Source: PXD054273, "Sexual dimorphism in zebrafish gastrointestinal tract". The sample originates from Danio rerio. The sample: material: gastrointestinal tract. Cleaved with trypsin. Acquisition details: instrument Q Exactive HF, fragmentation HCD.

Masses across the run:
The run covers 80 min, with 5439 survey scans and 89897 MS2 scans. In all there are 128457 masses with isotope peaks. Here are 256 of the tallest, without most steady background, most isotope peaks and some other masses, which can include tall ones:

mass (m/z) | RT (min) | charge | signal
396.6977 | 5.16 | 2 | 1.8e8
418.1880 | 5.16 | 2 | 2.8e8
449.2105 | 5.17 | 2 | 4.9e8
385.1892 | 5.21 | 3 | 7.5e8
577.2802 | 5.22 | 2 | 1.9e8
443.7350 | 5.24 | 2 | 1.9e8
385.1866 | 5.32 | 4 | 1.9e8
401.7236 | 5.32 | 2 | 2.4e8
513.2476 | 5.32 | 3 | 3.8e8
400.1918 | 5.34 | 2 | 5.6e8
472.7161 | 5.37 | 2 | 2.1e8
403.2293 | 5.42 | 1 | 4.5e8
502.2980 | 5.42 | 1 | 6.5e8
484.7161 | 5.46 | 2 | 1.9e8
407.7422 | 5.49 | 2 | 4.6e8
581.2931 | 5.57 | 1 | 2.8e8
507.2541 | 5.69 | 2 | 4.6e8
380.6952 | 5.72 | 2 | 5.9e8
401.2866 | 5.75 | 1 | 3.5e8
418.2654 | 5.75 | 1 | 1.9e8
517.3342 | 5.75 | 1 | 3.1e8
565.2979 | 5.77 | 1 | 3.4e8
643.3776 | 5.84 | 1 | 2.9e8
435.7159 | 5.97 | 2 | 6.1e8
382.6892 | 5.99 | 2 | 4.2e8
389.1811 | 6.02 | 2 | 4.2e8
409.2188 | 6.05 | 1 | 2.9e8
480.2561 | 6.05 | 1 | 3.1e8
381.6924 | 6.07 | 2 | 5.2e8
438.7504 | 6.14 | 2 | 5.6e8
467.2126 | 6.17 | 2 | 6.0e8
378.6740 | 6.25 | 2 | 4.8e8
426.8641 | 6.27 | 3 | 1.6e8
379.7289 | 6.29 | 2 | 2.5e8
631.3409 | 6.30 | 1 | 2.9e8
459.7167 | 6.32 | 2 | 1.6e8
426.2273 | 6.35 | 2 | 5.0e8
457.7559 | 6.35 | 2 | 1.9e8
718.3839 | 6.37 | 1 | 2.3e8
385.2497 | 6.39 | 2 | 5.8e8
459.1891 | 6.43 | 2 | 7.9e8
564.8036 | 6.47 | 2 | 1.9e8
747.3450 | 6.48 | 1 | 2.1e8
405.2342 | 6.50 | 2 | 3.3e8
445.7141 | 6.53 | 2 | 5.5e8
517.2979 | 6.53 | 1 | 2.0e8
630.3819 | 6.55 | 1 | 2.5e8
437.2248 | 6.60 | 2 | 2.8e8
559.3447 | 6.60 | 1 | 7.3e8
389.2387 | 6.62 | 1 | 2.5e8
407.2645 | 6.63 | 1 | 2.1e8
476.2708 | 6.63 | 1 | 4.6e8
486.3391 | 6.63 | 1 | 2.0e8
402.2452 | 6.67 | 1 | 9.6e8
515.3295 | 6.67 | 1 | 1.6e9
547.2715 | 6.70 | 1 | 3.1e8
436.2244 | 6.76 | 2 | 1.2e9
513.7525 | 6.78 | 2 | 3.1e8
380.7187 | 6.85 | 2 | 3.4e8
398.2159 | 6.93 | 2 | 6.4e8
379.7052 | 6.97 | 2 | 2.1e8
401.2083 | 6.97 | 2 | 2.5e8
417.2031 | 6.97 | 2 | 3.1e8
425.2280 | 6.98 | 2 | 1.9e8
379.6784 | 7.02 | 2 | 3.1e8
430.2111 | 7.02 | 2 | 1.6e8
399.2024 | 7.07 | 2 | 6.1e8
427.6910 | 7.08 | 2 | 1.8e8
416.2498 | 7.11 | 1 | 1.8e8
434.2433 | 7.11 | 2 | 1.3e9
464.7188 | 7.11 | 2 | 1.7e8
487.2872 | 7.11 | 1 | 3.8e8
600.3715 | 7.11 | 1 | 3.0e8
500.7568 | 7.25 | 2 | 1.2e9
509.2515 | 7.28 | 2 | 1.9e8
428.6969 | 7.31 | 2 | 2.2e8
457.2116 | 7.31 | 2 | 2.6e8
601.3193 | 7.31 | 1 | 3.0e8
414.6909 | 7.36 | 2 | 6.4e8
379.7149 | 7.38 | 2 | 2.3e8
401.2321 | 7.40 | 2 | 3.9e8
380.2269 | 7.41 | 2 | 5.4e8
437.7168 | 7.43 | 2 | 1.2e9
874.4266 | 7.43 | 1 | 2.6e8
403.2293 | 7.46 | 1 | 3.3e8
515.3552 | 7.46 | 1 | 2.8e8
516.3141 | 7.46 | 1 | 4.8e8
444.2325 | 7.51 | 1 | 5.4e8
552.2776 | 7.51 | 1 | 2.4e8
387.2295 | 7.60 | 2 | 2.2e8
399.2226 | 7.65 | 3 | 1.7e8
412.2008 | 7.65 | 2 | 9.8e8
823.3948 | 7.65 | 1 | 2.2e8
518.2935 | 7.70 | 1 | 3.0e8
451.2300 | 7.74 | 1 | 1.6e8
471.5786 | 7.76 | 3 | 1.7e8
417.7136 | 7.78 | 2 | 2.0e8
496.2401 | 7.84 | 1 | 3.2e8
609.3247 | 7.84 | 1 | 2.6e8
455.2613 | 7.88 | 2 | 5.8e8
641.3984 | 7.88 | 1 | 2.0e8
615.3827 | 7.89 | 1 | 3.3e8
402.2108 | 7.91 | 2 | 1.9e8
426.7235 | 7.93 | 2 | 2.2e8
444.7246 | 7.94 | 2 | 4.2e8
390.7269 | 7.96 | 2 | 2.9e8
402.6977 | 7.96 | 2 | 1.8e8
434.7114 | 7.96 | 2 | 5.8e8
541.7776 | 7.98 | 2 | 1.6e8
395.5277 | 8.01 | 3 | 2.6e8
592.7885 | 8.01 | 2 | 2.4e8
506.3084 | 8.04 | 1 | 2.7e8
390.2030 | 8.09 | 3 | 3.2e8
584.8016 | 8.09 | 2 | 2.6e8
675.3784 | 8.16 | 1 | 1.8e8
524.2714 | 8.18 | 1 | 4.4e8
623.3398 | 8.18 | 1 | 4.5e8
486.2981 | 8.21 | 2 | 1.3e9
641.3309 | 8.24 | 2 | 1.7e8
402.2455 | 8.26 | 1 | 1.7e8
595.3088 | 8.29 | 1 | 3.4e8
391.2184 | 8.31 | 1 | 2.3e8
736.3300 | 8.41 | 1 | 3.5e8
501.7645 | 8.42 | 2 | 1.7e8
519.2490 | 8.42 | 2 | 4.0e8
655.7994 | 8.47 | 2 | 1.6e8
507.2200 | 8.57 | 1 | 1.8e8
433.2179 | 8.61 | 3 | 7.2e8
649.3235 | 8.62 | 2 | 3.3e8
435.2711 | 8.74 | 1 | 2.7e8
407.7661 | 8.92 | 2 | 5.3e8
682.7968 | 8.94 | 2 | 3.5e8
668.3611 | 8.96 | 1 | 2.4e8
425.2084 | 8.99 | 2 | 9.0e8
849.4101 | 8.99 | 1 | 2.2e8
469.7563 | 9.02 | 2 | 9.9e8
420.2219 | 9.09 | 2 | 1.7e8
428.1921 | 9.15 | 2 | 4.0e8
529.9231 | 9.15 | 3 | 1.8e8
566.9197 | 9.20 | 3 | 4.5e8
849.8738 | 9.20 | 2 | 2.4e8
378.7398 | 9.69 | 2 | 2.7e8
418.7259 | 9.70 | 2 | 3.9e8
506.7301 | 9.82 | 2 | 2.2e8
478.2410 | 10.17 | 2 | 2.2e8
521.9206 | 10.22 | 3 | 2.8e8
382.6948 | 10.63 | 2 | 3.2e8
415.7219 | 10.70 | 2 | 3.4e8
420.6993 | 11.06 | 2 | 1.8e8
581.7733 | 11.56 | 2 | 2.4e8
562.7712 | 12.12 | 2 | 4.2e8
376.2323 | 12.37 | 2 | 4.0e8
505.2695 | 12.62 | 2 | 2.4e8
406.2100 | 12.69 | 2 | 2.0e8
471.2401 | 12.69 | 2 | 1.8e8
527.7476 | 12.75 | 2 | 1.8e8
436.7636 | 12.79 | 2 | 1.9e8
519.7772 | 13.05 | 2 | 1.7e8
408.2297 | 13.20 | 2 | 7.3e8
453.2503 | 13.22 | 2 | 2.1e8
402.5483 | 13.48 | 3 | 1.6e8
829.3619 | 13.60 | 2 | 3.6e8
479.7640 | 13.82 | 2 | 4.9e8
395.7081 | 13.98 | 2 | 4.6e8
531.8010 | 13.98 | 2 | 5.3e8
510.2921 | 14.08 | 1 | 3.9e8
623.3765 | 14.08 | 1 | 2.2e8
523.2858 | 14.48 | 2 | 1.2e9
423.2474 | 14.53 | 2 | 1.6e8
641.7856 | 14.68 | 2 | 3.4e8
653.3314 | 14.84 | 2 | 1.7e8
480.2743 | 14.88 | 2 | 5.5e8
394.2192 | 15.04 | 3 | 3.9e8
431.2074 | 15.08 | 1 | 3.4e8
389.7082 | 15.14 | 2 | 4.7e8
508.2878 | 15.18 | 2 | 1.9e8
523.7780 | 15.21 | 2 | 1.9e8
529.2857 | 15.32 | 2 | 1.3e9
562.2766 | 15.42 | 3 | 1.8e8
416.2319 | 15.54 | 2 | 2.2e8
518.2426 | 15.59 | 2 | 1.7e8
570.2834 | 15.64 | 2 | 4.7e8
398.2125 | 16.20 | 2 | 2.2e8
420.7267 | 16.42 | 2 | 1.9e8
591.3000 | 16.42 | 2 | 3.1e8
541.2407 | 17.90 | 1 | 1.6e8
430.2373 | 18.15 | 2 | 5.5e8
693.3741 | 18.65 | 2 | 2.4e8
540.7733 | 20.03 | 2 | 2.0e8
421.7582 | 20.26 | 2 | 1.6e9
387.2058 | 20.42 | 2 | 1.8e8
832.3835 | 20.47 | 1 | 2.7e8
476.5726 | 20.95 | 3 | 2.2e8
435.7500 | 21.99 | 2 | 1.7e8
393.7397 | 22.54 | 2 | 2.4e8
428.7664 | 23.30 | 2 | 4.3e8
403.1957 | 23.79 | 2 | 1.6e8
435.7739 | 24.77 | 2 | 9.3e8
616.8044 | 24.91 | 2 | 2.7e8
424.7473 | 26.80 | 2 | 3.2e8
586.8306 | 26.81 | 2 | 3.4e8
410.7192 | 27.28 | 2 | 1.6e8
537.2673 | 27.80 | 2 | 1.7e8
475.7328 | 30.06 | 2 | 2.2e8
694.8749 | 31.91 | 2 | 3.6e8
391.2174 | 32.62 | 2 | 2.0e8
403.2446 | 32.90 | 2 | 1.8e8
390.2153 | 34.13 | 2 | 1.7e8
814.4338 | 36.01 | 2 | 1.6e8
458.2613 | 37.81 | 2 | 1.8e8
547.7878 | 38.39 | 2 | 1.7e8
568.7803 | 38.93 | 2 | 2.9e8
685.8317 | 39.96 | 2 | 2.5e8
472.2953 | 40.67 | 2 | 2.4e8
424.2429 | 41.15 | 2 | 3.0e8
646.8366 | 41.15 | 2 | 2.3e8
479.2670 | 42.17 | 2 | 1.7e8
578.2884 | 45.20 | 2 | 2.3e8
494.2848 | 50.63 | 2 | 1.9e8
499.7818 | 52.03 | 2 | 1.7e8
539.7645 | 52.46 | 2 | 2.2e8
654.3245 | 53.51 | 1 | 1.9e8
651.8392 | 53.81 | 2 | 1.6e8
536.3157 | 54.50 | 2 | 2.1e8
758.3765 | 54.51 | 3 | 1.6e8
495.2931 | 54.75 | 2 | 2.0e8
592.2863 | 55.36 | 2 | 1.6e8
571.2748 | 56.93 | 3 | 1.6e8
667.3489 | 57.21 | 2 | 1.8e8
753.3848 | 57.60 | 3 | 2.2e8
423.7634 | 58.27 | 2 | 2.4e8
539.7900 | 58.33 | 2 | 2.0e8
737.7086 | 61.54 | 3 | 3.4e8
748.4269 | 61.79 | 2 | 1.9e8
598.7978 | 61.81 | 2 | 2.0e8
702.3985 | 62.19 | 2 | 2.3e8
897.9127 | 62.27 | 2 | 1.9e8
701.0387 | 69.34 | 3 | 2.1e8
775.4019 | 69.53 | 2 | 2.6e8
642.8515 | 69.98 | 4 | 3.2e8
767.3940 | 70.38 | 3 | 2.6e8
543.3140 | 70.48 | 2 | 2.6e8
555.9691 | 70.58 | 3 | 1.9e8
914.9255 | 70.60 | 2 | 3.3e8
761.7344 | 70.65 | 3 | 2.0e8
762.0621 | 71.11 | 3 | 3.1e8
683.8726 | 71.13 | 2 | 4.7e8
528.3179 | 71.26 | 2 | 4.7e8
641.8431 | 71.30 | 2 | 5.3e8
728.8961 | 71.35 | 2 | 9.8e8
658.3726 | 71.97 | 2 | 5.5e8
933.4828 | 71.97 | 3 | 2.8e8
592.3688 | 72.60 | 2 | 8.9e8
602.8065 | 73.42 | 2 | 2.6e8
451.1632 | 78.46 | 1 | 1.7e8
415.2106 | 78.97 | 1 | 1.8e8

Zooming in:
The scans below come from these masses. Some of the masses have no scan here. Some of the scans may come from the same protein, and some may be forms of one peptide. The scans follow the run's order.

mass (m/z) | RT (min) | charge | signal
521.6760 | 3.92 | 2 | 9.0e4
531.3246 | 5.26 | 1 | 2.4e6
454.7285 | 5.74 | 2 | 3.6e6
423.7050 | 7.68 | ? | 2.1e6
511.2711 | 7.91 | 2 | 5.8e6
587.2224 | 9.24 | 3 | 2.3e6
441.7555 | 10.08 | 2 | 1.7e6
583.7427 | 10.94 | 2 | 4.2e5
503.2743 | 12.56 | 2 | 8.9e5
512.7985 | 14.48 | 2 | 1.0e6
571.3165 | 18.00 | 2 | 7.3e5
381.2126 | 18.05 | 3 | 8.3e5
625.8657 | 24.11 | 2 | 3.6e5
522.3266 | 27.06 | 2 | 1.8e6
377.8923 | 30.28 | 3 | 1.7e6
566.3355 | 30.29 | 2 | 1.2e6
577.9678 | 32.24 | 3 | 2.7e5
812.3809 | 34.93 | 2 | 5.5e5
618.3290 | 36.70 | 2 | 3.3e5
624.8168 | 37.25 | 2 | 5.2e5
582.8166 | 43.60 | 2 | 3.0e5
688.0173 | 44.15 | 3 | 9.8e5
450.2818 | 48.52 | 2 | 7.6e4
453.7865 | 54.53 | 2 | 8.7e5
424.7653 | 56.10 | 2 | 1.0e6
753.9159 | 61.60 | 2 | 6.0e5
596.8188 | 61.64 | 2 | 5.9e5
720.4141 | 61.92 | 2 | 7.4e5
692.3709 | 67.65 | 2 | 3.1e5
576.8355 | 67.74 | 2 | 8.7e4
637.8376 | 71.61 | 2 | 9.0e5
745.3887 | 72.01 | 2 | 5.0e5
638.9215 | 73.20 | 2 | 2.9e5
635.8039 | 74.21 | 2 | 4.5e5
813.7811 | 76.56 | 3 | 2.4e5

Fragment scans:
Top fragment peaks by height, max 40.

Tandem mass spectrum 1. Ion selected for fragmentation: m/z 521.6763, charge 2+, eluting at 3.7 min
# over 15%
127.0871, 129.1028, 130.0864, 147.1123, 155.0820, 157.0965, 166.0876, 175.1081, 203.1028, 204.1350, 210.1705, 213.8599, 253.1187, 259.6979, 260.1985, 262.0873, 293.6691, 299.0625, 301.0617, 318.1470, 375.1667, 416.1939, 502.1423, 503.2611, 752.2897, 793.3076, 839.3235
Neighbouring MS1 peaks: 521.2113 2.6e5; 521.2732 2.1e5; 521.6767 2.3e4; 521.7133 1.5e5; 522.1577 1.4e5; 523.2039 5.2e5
Ion assignments: no assignments
Peptide call: unidentified

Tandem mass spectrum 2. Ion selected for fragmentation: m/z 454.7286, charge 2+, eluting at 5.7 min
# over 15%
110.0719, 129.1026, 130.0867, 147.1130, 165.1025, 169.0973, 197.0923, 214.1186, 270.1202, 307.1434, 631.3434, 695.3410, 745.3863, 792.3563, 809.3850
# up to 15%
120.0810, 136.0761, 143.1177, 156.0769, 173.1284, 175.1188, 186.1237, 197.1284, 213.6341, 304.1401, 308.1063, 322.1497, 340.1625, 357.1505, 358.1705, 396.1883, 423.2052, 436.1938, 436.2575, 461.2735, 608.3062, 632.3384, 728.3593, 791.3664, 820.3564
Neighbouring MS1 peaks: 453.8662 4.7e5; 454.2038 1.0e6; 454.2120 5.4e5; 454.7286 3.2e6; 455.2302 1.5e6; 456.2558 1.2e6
Ion assignments: y1-H2O = 129.1026 | y6 = 695.3410 | y7 = 809.3850 | y1 = 147.1130 | y6-CH4SO = 631.3434 | y7-CH4SO = 745.3863 | y7-NH3 = 792.3563 | y1-NH3 = 130.0867 | b2 = 214.1186 | b2-NH3 = 197.0923 | a2 = 186.1237 | y4 = 461.2735 | y7-H2O++ = 396.1883 | y5 = 608.3062 | y7-H2O = 791.3664
Peptide call: VNSM[+15.9949]NTVK (0.99)
From: Vinculin (vclb, A0A0S2I7K2)

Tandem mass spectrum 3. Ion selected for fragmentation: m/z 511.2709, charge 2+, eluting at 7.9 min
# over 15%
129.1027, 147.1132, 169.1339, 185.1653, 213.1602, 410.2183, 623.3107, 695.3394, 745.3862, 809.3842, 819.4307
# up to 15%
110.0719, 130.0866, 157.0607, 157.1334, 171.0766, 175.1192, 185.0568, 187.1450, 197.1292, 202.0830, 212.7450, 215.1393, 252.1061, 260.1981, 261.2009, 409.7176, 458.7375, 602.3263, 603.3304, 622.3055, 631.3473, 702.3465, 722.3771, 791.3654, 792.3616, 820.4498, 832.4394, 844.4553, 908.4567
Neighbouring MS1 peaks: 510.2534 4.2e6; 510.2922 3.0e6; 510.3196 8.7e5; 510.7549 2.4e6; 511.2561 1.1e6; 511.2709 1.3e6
Compared with scan 2, the neutral mass is about 113.08 Da heavier. Shared peaks include scan 2's y1, y6 and y7.
Ion assignments: a2 = 185.1653 | y7 = 809.3842 | y7-CH4SO = 745.3862 | b2 = 213.1602 | y1-H2O = 129.1027 | y1 = 147.1132 | y6 = 695.3394 | y8 = 908.4567 | y7-NH3 = 792.3616 | internal-NS = 202.0830 | y1-NH3 = 130.0866 | y6-CH4SO = 631.3473 | y8-CH4SO = 844.4553
Peptide call: LVNSM[+15.9949]NTVK (0.99)
From: Vinculin (vclb, A0A0S2I7K2)

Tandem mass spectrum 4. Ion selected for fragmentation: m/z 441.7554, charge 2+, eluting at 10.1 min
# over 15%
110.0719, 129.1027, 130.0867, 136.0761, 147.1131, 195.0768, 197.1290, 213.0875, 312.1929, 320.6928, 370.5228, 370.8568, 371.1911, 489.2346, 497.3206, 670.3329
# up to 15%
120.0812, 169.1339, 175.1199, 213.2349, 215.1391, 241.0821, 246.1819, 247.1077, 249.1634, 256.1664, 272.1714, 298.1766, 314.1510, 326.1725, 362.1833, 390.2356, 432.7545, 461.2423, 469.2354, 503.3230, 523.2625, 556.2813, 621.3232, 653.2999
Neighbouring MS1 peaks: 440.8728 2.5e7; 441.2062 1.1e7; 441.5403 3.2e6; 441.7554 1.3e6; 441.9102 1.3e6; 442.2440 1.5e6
Ion assignments: y1-H2O = 129.1027 | y1 = 147.1131 | y1-NH3 = 130.0867 | imm(H) = 110.0719 | y6++ = 320.6928 | a2 = 215.1391 | p-H2O++ = 432.7545 | y4 = 390.2356 | y5 = 503.3230 | b3-H2O = 362.1833
Peptide call: ELHITAAK (0.85)
From: Small ribosomal subunit protein eS7 (rps7, P62084)

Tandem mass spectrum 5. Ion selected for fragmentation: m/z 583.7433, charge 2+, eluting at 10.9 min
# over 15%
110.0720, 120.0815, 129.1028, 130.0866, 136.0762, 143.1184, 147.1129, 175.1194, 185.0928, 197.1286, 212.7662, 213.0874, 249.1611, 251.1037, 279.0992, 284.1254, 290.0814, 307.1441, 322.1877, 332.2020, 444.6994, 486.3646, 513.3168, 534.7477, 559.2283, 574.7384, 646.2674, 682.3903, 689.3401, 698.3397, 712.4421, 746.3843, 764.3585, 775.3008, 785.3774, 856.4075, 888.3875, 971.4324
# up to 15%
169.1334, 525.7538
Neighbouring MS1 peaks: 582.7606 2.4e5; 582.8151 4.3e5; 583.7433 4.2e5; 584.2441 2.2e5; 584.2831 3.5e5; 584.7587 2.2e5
Ion assignments: a2 = 251.1037 | y1-H2O = 129.1028 | y7 = 888.3875 | imm(H) = 110.0720 | y1 = 147.1129 | b2 = 279.0992 | imm(Y) = 136.0762 | y5 = 646.2674 | y6 = 775.3008 | y2 = 307.1441 | y1-NH3 = 130.0866 | p-H2O++ = 574.7384 | y7++ = 444.6994 | y4 = 559.2283
Peptide call: DYLESHDC[+57.0215]K (0.99)
From: Cation-independent mannose 6-phosphate receptor (igf2r, Q2TTK0)
Likely co-fragmented peptide: VPDASPASMHR (2+), giving y1 = 175.1194 | b2 = 197.1286 | y6 = 698.3397 | y7 = 785.3774 | y8 = 856.4075 | y9 = 971.4324

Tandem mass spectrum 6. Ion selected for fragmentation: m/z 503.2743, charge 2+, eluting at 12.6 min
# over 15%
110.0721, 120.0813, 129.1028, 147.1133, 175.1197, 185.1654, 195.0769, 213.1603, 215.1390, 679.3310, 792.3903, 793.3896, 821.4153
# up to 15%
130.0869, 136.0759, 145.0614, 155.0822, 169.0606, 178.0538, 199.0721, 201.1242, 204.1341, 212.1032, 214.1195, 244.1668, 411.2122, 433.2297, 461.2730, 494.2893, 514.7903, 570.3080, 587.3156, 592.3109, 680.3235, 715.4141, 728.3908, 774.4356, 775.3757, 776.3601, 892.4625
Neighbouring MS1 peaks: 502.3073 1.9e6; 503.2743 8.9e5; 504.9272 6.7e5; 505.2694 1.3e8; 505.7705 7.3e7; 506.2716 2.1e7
Relative to scan 3, this peptide measures about 15.99 Da lighter. Shared peaks include scan 3's b2 and y1. Shifted by that mass: scan 3's y7 to 793.3896, y8 to 892.4625.
Ion assignments: a2 = 185.1654 | y7 = 793.3896 | y1-H2O = 129.1028 | b2 = 213.1603 | y1 = 147.1133 | y1-NH3 = 130.0869 | y7-NH3 = 776.3601 | y8 = 892.4625 | internal-VN = 214.1195 | y7-H2O = 775.3757 | y4 = 461.2730 | internal-TV = 201.1242 | y5 = 592.3109
Peptide call: LVNSMNTVK (0.99)
From: Vinculin (vclb, A0A0S2I7K2)

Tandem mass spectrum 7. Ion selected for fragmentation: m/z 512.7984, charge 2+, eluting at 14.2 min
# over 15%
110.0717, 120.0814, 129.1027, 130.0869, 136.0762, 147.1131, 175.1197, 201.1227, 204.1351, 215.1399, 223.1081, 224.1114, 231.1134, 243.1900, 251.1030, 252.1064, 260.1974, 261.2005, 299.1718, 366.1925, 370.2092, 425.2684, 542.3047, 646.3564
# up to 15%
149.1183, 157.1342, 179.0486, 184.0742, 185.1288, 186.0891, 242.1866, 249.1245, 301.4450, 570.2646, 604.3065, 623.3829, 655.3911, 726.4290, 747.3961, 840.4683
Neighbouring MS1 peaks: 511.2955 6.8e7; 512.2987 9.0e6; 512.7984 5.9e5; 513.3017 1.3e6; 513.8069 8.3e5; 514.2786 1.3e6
Ion assignments: y5 = 542.3047 | b3 = 299.1718 | y1 = 175.1197 | b4 = 370.2092 | y8 = 840.4683 | y6 = 655.3911 | y7 = 726.4290 | b2 = 185.1288 | a2 = 157.1342
Peptide call: LANALPAAQR (0.90)
From: Vinculin (vclb, A0A0S2I7K2)

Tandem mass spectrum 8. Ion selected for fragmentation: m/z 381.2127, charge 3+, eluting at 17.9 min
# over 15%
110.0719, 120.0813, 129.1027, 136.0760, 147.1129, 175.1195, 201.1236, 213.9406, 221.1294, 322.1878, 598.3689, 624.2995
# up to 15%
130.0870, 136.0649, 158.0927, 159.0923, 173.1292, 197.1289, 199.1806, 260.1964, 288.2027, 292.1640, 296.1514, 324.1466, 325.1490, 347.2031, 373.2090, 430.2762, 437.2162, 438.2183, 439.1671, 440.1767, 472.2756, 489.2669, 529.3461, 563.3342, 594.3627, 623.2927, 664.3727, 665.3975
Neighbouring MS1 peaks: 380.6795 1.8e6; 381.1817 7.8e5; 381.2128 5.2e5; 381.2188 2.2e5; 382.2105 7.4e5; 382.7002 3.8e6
Ion assignments: imm(Y) = 136.0760 | imm(F) = 120.0813 | y1-H2O = 129.1027 | a2 = 201.1236 | y1 = 147.1129 | y6 = 665.3975 | y1-NH3 = 130.0870 | y5 = 594.3627 | b9-H2O++ = 489.2669
Peptide call: VETFAGVYKK (0.90)
From: Small ribosomal subunit protein eS7 (rps7, P62084)

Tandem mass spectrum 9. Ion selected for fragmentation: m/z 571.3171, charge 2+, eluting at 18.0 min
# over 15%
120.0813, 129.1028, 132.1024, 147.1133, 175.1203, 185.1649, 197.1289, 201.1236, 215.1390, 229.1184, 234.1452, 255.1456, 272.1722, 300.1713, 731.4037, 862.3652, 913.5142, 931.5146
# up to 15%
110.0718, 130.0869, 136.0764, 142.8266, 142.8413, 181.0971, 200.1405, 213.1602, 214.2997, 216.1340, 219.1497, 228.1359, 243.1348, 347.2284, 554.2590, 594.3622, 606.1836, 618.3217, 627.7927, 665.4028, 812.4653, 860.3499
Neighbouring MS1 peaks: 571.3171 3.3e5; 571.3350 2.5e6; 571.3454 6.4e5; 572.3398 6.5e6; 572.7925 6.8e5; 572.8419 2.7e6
The same neutral mass as scan 8, in a different charge state and at about the same time. The peaks in common include scan 8's y1, y5 and y6.
Ion assignments: y1-H2O = 129.1028 | y1 = 147.1133 | y8 = 913.5142 | a2 = 201.1236 | imm(F) = 120.0813 | b2 = 229.1184 | y1-NH3 = 130.0869 | imm(Y) = 136.0764 | y6 = 665.4028 | internal-AGV = 228.1359 | y7 = 812.4653 | y5 = 594.3622
Peptide call: VETFAGVYKK (0.99)
From: Small ribosomal subunit protein eS7 (rps7, P62084)

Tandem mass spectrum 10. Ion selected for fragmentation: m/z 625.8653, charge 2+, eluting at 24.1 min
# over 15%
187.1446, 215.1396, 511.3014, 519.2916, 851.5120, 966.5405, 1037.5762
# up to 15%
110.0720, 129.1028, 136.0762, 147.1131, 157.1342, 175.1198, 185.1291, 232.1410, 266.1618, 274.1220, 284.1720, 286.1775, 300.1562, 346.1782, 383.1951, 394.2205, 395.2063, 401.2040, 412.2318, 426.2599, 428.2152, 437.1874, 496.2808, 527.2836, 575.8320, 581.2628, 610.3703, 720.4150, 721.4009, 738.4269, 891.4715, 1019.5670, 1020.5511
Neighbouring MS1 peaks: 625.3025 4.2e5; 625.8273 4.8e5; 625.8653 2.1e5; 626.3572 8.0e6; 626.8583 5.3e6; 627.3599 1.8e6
Ion assignments: y1-H2O = 129.1028 | y1 = 147.1131 | a2 = 157.1342 | b2 = 185.1291 | imm(H) = 110.0720
Peptide call: AIAQQLQHTLK (0.45)
From: Vinculin (vclb, A0A0S2I7K2), if the peptide is right
Likely co-fragmented peptide: TIADLQVVQHK (2+), giving b2 = 215.1396 | y2 = 284.1720 | b3 = 286.1775 | b4 = 401.2040 | y3 = 412.2318 | y4 = 511.3014 | y5 = 610.3703 | y6 = 738.4269 | y7 = 851.5120 | y8 = 966.5405 | y9 = 1037.5762

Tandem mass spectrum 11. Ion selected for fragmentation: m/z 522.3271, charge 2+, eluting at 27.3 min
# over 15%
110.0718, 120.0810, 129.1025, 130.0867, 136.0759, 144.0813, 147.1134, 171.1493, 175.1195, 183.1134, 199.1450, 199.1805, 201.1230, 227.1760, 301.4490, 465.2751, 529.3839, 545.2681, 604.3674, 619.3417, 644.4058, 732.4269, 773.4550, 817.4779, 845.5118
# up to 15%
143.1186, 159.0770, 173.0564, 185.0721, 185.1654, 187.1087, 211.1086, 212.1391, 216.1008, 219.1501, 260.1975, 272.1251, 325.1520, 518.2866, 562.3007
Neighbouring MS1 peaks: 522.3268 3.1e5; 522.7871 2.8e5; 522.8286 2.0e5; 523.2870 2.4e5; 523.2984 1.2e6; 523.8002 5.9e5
Ion assignments: a2 = 171.1493 | y8 = 845.5118 | b2 = 199.1450 | y1-H2O = 129.1025 | y7 = 732.4269 | y6 = 619.3417 | y1 = 147.1134 | y1-NH3 = 130.0867
Peptide call: VVIITNVASK (0.99)
From: Glutathione peroxidase (gpx4a, A0A8M1PAF3)

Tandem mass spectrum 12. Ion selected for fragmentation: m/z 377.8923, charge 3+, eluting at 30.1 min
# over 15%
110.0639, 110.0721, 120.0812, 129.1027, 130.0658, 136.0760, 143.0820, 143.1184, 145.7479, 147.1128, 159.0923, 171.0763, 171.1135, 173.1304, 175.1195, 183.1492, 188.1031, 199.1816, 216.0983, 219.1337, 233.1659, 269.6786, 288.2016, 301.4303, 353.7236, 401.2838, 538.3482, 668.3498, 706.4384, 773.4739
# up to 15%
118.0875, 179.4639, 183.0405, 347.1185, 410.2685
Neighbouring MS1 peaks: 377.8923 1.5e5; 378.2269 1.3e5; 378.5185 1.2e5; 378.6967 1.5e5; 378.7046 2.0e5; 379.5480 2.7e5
Ion assignments: y6 = 706.4384 | y6++ = 353.7236 | imm(H) = 110.0721 | y1 = 175.1195 | y4 = 538.3482 | y4++ = 269.6786 | a2 = 188.1031 | y3 = 401.2838 | y2 = 288.2016 | b2 = 216.0983 | y7++ = 410.2685
Peptide call: NTPLPAHLLR (0.99)
From: Nuclear pore complex protein (nup107, Q5RGI2)

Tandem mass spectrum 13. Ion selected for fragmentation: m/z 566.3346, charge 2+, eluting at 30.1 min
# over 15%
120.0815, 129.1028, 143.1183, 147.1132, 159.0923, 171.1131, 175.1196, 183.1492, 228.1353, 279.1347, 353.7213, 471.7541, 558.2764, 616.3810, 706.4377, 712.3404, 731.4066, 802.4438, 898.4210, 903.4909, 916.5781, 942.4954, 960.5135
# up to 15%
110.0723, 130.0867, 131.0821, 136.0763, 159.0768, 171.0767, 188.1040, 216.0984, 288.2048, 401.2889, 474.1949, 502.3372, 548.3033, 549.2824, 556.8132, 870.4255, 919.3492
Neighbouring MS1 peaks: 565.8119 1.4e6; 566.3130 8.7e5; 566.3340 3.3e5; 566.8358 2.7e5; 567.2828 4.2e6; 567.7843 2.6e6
The same neutral mass as scan 12, in a different charge state and at about the same time. Shared peaks include that scan's b2, y1, y2, y3, y6 and y6++.
Ion assignments: y6 = 706.4377 | y8 = 916.5781 | y1 = 175.1196 | y6++ = 353.7213 | b2 = 216.0984 | a2 = 188.1040 | imm(H) = 110.0723 | y2 = 288.2048 | y3 = 401.2889
Peptide call: NTPLPAHLLR (0.99)
From: Nuclear pore complex protein (nup107, Q5RGI2)

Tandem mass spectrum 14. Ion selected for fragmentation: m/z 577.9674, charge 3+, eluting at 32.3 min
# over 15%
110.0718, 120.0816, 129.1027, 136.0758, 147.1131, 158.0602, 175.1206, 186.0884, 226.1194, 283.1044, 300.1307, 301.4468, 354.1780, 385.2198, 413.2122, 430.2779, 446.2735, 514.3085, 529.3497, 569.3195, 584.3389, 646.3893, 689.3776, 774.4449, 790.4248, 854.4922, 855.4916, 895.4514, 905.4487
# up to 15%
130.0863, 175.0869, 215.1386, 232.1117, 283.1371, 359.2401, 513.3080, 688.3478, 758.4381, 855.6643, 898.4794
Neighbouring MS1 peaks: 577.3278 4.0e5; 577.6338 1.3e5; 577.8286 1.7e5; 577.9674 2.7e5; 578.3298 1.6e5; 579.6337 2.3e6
Ion assignments: y4 = 430.2779 | y5 = 529.3497 | y1 = 175.1206 | y6 = 689.3776 | y7 = 790.4248 | y8 = 905.4487 | b6 = 584.3389 | b5 isotope = 514.3085 | b5 = 513.3080 | y3 = 359.2401 | b3-H2O = 283.1371
Peptide call: KGDVLANQDTC[+57.0215]VAALR via the M+1 peak (0.99)
From: Proline-, glutamic acid- and leucine-rich protein 1 (pelp1, A0AA52KV99)

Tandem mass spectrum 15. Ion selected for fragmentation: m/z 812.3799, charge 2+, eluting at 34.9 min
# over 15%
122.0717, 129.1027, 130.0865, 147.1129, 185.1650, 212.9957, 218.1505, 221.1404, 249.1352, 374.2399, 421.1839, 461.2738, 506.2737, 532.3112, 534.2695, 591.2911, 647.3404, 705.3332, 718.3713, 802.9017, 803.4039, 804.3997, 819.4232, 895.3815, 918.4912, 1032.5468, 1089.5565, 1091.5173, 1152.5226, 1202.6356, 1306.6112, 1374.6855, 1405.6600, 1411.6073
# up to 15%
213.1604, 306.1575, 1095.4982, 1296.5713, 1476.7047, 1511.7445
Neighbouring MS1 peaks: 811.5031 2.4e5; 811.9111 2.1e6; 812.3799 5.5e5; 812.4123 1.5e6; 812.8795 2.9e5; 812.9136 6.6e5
Ion assignments: a2 = 185.1650 | y1 = 147.1129 | y1-H2O = 129.1027 | y13 = 1411.6073 | y1-NH3 = 130.0865 | y10 = 1152.5226 | y7 = 895.3815 | y12 = 1296.5713 | b2 = 213.1604 | y9 = 1095.4982
Peptide call: VLDGSGSIQDDDFQK (0.90)
From: Cartilage matrix protein isoform X1 (itgae.1, A0AB32T5M2)

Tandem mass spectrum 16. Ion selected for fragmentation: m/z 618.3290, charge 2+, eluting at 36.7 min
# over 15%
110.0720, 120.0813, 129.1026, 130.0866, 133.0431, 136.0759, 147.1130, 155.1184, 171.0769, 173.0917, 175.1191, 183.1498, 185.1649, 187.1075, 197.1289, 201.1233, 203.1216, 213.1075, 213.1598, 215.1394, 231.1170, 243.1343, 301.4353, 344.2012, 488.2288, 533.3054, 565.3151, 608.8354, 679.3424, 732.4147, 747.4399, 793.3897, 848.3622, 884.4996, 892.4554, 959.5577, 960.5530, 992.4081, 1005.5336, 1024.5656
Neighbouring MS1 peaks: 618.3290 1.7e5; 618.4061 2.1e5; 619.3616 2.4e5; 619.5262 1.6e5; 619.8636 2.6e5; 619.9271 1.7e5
Compared with scan 6, the neutral mass is about 230.11 Da heavier. Shared peaks include scan 6's y1, y7 and y8.
Ion assignments: y1-H2O = 129.1026 | b2-H2O = 213.1075 | a2 = 203.1216 | b2 = 231.1170 | y7 = 793.3897 | y9 = 1005.5336 | y8 = 892.4554 | y1 = 147.1130 | y1-NH3 = 130.0866 | b3 = 344.2012 | y6 = 679.3424
Peptide call: VMLVNSMNTVK (0.99)
From: Vinculin (vclb, A0A0S2I7K2)

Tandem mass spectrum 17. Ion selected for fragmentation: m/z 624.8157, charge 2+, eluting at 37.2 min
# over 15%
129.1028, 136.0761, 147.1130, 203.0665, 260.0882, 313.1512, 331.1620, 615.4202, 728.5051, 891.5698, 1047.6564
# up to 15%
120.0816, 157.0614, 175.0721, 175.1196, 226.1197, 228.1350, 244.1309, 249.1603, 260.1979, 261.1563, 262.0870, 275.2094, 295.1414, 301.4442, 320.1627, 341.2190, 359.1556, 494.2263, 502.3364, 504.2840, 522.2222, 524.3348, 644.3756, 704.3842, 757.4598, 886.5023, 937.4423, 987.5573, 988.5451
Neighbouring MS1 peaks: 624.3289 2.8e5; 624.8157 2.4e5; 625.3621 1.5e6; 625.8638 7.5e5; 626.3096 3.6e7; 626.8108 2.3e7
Ion assignments: y6 = 757.4598 | y5 = 644.3756 | y8 = 987.5573 | y7 = 886.5023 | b2 = 262.0870 | y1 = 175.1196
Peptide call: M[+15.9949]NTEINEIIR (0.90)
From: Vinculin (vclb, A0A0S2I7K2)

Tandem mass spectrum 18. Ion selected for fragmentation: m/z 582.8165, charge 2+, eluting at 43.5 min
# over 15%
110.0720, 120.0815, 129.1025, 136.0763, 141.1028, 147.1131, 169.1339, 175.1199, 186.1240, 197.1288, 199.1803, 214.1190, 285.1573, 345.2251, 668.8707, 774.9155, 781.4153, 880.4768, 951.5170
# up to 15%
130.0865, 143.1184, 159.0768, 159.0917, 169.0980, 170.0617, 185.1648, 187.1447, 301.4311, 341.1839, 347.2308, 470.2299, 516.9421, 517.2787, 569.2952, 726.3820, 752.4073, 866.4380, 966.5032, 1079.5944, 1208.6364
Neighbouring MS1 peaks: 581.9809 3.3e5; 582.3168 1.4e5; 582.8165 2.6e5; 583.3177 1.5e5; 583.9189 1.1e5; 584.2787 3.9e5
Ion assignments: a2 = 186.1240 | y9 = 951.5170 | y1-H2O = 129.1025 | b2 = 214.1190 | imm(F) = 120.0815 | y7 = 781.4153 | b3 = 285.1573 | y1 = 147.1131 | y8 = 880.4768 | y3 = 347.2308 | y10-NH3++ = 517.2787 | y1-NH3 = 130.0865
Peptide call: NVAVSFAETVK (0.90)
From: Si:ch73-236j9.2 isoform X1 (si:ch73-236j9.2, A0AC58G619)

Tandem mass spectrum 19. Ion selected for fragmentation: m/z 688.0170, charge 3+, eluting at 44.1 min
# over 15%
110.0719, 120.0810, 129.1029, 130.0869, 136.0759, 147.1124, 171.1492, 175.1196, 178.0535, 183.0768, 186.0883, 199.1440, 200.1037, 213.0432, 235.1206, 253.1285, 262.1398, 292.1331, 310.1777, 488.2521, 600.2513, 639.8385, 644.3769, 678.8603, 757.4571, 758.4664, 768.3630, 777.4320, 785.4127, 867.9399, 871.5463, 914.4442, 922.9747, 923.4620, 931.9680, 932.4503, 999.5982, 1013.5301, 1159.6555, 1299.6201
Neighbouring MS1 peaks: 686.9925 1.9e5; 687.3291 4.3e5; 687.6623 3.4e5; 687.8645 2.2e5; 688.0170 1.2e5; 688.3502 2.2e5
Ion assignments: y16-NH3++ = 923.4620 | y1-H2O = 129.1029 | b2 = 200.1037 | imm(Y) = 136.0759 | y1 = 147.1124 | imm(F) = 120.0810 | y15++ = 867.9399 | y16++ = 931.9680 | b2-NH3 = 183.0768 | y8 = 914.4442 | y2 = 310.1777 | imm(H) = 110.0719 | y7 = 785.4127 | y9 = 1013.5301 | y16-H2O++ = 922.9747 | y11++ = 639.8385 | y1-NH3 = 130.0869
Peptide call: AQQNNVEHKVETFAGVYK (0.90)
From: Small ribosomal subunit protein eS7 (rps7, P62084)

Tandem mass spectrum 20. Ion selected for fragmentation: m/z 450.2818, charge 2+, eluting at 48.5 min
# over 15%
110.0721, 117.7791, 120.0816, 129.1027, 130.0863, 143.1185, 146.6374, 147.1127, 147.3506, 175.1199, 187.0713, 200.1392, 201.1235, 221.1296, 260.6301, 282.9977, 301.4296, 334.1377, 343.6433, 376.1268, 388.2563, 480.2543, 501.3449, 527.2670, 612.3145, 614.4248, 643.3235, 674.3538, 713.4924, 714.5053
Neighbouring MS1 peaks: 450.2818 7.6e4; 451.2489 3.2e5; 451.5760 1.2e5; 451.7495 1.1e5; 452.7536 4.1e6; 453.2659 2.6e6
Ion assignments: y1-H2O = 129.1027 | y7 = 713.4924 | y5 = 501.3449 | b2 = 187.0713 | y1 = 147.1127 | y1-NH3 = 130.0863 | y4 = 388.2563 | y6 = 614.4248
Peptide call: ADVLLGALK (0.99)
From: Polyadenylate-binding protein-interacting protein 1 (paip1, Q6DBW2)

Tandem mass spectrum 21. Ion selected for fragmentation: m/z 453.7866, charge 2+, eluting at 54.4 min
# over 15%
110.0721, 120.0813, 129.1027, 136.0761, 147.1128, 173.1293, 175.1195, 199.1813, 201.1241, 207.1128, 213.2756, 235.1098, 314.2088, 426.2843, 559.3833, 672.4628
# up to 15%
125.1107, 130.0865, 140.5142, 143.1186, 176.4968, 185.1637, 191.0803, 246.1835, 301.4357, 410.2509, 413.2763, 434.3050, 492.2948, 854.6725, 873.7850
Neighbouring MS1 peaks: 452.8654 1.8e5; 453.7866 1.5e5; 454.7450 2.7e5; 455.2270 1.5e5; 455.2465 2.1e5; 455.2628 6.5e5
Ion assignments: imm(Y) = 136.0761 | a2 = 207.1128 | y6 = 672.4628 | y5 = 559.3833 | internal-ISL = 314.2088 | internal-IS = 201.1241 | y1-H2O = 129.1027 | internal-IS-CO = 173.1293 | y1 = 147.1128 | b2 = 235.1098 | y1-NH3 = 130.0865 | y2 = 246.1835 | internal-SLLV = 413.2763
Peptide call: AYISLLVK (0.70)
From: Nuclear pore complex protein (nup107, Q5RGI2), if the peptide is right

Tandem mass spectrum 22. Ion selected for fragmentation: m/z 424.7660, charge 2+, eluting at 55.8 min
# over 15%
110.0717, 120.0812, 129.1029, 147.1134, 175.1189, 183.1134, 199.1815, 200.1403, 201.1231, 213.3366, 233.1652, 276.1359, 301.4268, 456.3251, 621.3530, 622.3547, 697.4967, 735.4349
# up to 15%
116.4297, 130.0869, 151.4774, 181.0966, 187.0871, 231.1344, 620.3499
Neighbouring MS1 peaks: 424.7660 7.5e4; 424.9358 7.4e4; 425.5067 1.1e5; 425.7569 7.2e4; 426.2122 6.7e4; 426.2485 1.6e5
Ion assignments: no assignments
Peptide call: not identified

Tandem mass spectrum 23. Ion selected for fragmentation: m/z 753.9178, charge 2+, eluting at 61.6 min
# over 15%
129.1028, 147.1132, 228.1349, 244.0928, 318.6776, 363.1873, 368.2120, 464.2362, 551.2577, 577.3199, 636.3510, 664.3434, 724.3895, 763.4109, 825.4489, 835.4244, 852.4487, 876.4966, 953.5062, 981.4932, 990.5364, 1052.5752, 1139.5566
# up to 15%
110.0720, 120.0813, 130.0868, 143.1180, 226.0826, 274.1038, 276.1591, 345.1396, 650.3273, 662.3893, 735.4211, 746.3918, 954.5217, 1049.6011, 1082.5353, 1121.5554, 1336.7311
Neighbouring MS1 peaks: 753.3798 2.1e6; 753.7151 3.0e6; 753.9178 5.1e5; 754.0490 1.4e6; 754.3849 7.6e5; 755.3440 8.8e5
Ion assignments: y8 = 953.5062 | y9 = 1052.5752 | b3 = 228.1349 | y7 = 825.4489 | y13 = 1336.7311 | a2 = 143.1180 | y6 = 662.3893
Peptide call: AVGGGLVQYSSVLTR (0.90)
From: Proline-, glutamic acid- and leucine-rich protein 1 (pelp1, A0AA52KV99)
Likely co-fragmented peptide: LGEHNIVINEGTEQFITSEK (3+), giving y1 = 147.1132 | y3 = 363.1873 | y4 = 464.2362 | b5 = 551.2577 | y5 = 577.3199 | b6 = 664.3434 | y6 = 724.3895 | b7 = 763.4109 | y7 = 852.4487 | b8 = 876.4966 | y8 = 981.4932 | b9 = 990.5364 | y9 = 1082.5353 | y10 = 1139.5566

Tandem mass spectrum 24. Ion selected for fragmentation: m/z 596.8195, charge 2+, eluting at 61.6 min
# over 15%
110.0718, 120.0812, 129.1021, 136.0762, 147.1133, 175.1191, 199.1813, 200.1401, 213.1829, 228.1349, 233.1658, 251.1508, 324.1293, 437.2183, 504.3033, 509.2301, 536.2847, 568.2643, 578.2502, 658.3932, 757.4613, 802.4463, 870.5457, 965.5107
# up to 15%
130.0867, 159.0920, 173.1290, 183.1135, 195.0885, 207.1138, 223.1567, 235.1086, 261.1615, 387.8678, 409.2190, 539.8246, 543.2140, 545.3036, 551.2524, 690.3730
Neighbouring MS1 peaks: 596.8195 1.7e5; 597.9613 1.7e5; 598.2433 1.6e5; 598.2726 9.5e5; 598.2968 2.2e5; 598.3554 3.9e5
Ion assignments: a2 = 200.1401 | y8 = 965.5107 | y1 = 175.1191 | imm(Y) = 136.0762 | y7 = 802.4463 | b2 = 228.1349
Peptide call: NLYNTLLADR (0.50)
From: Nipped-B-like protein B (nipblb, F1QBY1), if the peptide is right

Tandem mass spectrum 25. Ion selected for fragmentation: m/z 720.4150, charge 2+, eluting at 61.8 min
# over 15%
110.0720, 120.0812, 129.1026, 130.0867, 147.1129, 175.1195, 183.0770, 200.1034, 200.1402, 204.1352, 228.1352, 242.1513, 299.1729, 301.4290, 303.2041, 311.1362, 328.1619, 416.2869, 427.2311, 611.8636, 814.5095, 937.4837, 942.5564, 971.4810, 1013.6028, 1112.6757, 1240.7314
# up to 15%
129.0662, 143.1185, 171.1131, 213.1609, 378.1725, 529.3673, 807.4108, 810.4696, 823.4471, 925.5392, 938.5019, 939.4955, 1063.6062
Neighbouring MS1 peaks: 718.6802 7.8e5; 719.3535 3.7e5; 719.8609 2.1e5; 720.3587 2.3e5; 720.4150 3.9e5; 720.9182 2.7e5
Ion assignments: y10 = 1013.6028 | b2 = 200.1034 | b3 = 328.1619 | y8 = 814.5095 | y2 = 204.1352 | y11 = 1112.6757 | y1-H2O = 129.1026 | b4 = 427.2311 | internal-QV-CO = 200.1402 | y4 = 416.2869 | b2-NH3 = 183.0770 | y9 = 942.5564 | b3-NH3 = 311.1362 | internal-QV = 228.1352 | y3 = 303.2041 | y1 = 147.1129 | internal-QVA = 299.1729 | y12-H2O++ = 611.8636 | y12 = 1240.7314 | y1-NH3 = 130.0867 | y5 = 529.3673 | y9-NH3 = 925.5392 | internal-VA-CO = 143.1185 | internal-VA = 171.1131 | internal-LV = 213.1609
Peptide call: AQQVAQGLDILVGK (0.99)
From: a variant or close relative of Vinculin (vclb, A0A0S2I7K2)

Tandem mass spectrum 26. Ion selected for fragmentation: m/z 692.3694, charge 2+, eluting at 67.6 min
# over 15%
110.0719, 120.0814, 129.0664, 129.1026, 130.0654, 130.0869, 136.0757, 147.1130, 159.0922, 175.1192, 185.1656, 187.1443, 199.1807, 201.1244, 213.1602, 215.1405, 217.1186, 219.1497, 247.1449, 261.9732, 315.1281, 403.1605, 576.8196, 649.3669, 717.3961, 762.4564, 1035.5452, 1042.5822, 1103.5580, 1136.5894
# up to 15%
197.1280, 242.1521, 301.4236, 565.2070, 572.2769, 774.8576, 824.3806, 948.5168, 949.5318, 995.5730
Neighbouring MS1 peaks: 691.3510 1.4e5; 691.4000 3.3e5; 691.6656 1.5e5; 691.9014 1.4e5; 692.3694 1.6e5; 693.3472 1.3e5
Ion assignments: imm(F) = 120.0814 | a2 = 219.1497 | y1-H2O = 129.1026 | y10 = 1136.5894 | b2 = 247.1449 | y1 = 147.1130 | y1-NH3 = 130.0869 | y9 = 1035.5452 | y6 = 762.4564 | y5 = 649.3669 | y8 = 948.5168
Peptide call: VFTSGELFNQLK via the M+1 peak (0.99)
From: E3 SUMO-protein ligase PIAS4-A (pias4a, F1R4C4)

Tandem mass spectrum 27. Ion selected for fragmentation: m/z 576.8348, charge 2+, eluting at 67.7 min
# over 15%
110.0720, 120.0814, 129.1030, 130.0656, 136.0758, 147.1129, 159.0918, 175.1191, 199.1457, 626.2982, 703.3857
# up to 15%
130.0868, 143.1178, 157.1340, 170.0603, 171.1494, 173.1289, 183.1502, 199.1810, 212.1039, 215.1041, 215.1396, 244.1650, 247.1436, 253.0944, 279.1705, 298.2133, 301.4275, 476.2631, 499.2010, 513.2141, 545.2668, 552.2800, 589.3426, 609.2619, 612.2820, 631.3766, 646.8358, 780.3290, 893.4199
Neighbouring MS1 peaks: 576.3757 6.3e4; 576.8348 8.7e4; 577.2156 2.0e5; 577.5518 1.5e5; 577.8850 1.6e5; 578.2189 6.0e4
Ion assignments: no assignments
Peptide call: unknown

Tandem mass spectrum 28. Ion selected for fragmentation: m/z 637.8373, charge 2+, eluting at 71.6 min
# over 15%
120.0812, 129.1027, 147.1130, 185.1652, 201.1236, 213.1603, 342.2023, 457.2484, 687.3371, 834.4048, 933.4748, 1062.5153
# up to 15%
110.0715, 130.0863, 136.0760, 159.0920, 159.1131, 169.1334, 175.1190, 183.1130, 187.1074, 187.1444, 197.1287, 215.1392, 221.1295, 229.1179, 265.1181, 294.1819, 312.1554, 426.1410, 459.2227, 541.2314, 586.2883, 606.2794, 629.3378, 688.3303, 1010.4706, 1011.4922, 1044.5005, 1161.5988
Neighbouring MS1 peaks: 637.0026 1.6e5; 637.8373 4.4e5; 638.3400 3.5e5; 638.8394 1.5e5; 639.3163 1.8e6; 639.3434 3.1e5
Ion assignments: a2 = 185.1652 | y8 = 1062.5153 | b2 = 213.1603 | imm(F) = 120.0812 | y6 = 834.4048 | y1-H2O = 129.1027 | y7 = 933.4748 | y5 = 687.3371 | b3 = 342.2023 | y3 = 457.2484 | internal-VE-CO = 201.1236 | y1 = 147.1130 | y2 = 294.1819 | internal-VE = 229.1179 | imm(Y) = 136.0760 | y8-H2O = 1044.5005 | y1-NH3 = 130.0863 | y4 = 586.2883 | internal-FTEY = 541.2314
Peptide call: LVEVFTEYFK (0.99)
From: AP-1 complex subunit mu-2 (ap1m2, F1R3L9)

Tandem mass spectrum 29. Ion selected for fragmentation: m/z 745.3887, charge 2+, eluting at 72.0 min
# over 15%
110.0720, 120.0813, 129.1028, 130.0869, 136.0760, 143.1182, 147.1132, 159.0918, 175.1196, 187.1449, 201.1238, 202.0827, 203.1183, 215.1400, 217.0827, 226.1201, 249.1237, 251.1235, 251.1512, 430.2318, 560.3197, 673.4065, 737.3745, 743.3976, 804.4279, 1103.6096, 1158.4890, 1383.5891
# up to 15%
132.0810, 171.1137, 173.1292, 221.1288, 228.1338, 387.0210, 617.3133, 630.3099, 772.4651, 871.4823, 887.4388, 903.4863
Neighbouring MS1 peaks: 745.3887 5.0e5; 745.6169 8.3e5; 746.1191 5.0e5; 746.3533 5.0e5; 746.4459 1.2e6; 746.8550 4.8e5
Ion assignments: imm(F) = 120.0813 | y1-H2O = 129.1028 | imm(Y) = 136.0760 | b2 = 202.0827 | y1 = 147.1132 | y6 = 804.4279 | y1-NH3 = 130.0869 | y9 = 1103.6096 | y7 = 903.4863
Peptide call: NSNASLVYAFLYK (0.90)
From: AP-1 complex subunit mu-2 (ap1m2, F1R3L9)
Likely co-fragmented peptide: GLWYDFHTGNSLISSGEEIKLEAPADK (4+), giving b2 = 171.1137 | y4 = 430.2318 | y6 = 630.3099 | y7 = 743.3976 | y8 = 871.4823

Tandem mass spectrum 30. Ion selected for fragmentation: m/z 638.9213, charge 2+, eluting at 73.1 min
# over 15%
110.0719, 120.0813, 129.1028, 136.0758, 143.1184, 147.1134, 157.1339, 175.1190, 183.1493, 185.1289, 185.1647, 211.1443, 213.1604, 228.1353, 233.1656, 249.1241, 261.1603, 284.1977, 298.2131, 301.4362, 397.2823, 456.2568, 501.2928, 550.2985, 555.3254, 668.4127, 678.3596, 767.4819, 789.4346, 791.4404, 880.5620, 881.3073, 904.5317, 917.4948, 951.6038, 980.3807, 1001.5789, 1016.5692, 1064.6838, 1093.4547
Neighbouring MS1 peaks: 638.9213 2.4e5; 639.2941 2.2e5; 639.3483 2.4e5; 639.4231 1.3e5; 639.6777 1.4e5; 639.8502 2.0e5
Ion assignments: y6 = 668.4127 | y4 = 456.2568 | b2 = 213.1604 | y7 = 767.4819 | a2 = 185.1647 | y8 = 880.5620 | internal-LLA = 298.2131 | y1 = 175.1190 | y9 = 951.6038 | b4 = 397.2823 | y5 = 555.3254 | y10 = 1064.6838 | internal-ALV = 284.1977
Peptide call: VLLALVLVPSPR (0.99)
From: Proline-, glutamic acid- and leucine-rich protein 1 (pelp1, A0AA52KV99)

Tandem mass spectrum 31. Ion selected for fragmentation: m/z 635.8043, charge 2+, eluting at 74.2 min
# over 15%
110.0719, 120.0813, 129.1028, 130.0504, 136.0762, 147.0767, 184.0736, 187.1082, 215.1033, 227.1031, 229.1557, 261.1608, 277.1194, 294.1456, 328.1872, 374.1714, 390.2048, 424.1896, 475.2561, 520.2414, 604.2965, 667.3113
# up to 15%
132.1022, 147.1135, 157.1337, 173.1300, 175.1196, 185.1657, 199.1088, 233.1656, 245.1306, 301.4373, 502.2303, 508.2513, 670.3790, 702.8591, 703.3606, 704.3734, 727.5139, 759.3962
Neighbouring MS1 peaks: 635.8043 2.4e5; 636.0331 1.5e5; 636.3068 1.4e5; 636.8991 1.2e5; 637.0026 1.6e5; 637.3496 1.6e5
Ion assignments: y1 = 147.0767 | y4 = 520.2414 | y2 = 294.1456 | imm(F) = 120.0813 | b2 = 215.1033 | a2 = 187.1082 | internal-EFP = 374.1714 | b3 = 328.1872 | y1-NH3 = 130.0504 | internal-PE = 227.1031 | y2-NH3 = 277.1194 | y5 = 667.3113 | internal-IF = 261.1608 | b4 = 475.2561 | internal-IFE = 390.2048 | b5 = 604.2965 | internal-FEF = 424.1896 | y4-H2O = 502.2303 | internal-IF-CO = 233.1656 | internal-PE-CO = 199.1088 | internal-FP = 245.1306
Peptide call: DVIFEFPEFQ (0.99)
From: Small ribosomal subunit protein eS7 (rps7, P62084)

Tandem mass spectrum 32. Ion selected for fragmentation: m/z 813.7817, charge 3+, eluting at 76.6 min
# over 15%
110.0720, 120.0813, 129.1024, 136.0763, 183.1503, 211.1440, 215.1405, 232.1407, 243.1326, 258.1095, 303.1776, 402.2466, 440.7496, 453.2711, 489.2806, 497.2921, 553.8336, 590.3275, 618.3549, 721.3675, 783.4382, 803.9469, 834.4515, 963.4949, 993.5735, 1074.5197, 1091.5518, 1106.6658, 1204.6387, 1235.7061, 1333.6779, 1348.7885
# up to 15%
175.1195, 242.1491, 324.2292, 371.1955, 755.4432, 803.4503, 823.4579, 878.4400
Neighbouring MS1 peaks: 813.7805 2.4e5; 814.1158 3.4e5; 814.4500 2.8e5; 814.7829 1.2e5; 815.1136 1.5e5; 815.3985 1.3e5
Ion assignments: b7 = 783.4382 | y7 = 721.3675 | y9 = 963.4949 | y8 = 834.4515 | y10 = 1091.5518 | y6 = 590.3275 | b9 = 993.5735 | b11 = 1235.7061 | y5 = 489.2806 | b8++ = 440.7496 | b10 = 1106.6658 | b11++ = 618.3549 | y11 = 1204.6387 | y3 = 303.1776 | b9++ = 497.2921 | internal-PLLE = 453.2711 | b12 = 1348.7885 | b10++ = 553.8336 | internal-LP = 211.1440 | y2 = 232.1407 | y12 = 1333.6779 | b2 = 215.1405 | y10-NH3 = 1074.5197 | internal-LE = 243.1326 | internal-LP-CO = 183.1503 | b14++ isotope = 803.9469 | y4 = 402.2466 | internal-QE = 258.1095 | a7 = 755.4432 | b14++ = 803.4503 | internal-LQ = 242.1491 | y1 = 175.1195 | internal-ELQ = 371.1955 | internal-LPL = 324.2292
Peptide call: TLRDPSLPLLELQEIMTSVAGR (0.99)
From: Acetyl-CoA carboxylase 2 isoform X1 (acacb, A0AC58JNX1)

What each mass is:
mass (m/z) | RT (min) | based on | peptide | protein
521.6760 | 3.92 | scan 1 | unassigned | -
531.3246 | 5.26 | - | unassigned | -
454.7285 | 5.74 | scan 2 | VNSM[+15.9949]NTVK | vclb
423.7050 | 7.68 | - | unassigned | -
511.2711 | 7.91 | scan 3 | LVNSM[+15.9949]NTVK | vclb
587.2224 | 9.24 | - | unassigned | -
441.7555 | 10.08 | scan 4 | ELHITAAK | rps7
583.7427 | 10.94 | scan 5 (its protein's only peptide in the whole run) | DYLESHDC[+57.0215]K | igf2r (rests on one peptide)
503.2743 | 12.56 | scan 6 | LVNSMNTVK | vclb
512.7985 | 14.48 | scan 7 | LANALPAAQR | vclb
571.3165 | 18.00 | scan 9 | VETFAGVYKK | rps7
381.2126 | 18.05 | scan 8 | VETFAGVYKK | rps7
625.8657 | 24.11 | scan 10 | AIAQQLQHTLK (only a guess) | vclb, if the peptide is right
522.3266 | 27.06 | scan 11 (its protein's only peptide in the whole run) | VVIITNVASK | gpx4a (rests on one peptide)
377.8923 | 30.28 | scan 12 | NTPLPAHLLR | nup107
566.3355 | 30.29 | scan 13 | NTPLPAHLLR | nup107
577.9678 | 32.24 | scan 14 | KGDVLANQDTC[+57.0215]VAALR via the M+1 peak | pelp1
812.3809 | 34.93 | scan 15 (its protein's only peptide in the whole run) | VLDGSGSIQDDDFQK | itgae.1 (rests on one peptide)
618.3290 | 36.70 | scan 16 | VMLVNSMNTVK | vclb
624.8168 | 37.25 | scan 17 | M[+15.9949]NTEINEIIR | vclb
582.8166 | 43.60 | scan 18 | NVAVSFAETVK | si:ch73-236j9.2
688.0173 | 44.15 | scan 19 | AQQNNVEHKVETFAGVYK | rps7
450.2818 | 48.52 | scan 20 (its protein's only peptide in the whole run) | ADVLLGALK | paip1 (rests on one peptide)
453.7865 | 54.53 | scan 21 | AYISLLVK (uncertain) | nup107, if the peptide is right
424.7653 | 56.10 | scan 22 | unassigned | -
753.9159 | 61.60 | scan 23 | AVGGGLVQYSSVLTR | pelp1
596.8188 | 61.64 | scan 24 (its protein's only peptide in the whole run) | NLYNTLLADR (uncertain) | nipblb, if the peptide is right (rests on one peptide)
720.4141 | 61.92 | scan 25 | AQQVAQGLDILVGK | a variant or close relative of vclb
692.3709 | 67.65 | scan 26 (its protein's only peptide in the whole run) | VFTSGELFNQLK via the M+1 peak | pias4a (rests on one peptide)
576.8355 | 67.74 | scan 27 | unassigned | -
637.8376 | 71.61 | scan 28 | LVEVFTEYFK | ap1m2
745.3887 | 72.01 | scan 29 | NSNASLVYAFLYK | ap1m2
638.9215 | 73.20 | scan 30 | VLLALVLVPSPR | pelp1
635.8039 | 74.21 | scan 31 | DVIFEFPEFQ | rps7
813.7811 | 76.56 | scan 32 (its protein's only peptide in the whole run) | TLRDPSLPLLELQEIMTSVAGR | acacb (rests on one peptide)

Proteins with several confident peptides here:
- Scans 2, 3, 6, 7, 16, 17 and 25: 6 peptides of Vinculin (vclb, A0A0S2I7K2) or of its close relatives. Scan 10 may belong here too.
- Scans 4, 8, 9, 19 and 31: 4 peptides of Small ribosomal subunit protein eS7 (rps7, P62084). These scans cover residues 42-49, 161-179 and 184-193 of its 194 residues.
- Scans 14, 23 and 30: 3 peptides of Proline-, glutamic acid- and leucine-rich protein 1 (pelp1, A0AA52KV99). These scans cover residues 354-368, 476-491 and 552-563 of its 1212 residues.
- Scans 28 and 29: 2 peptides of AP-1 complex subunit mu-2 (ap1m2, F1R3L9). These scans cover residues 74-96 of its 424 residues.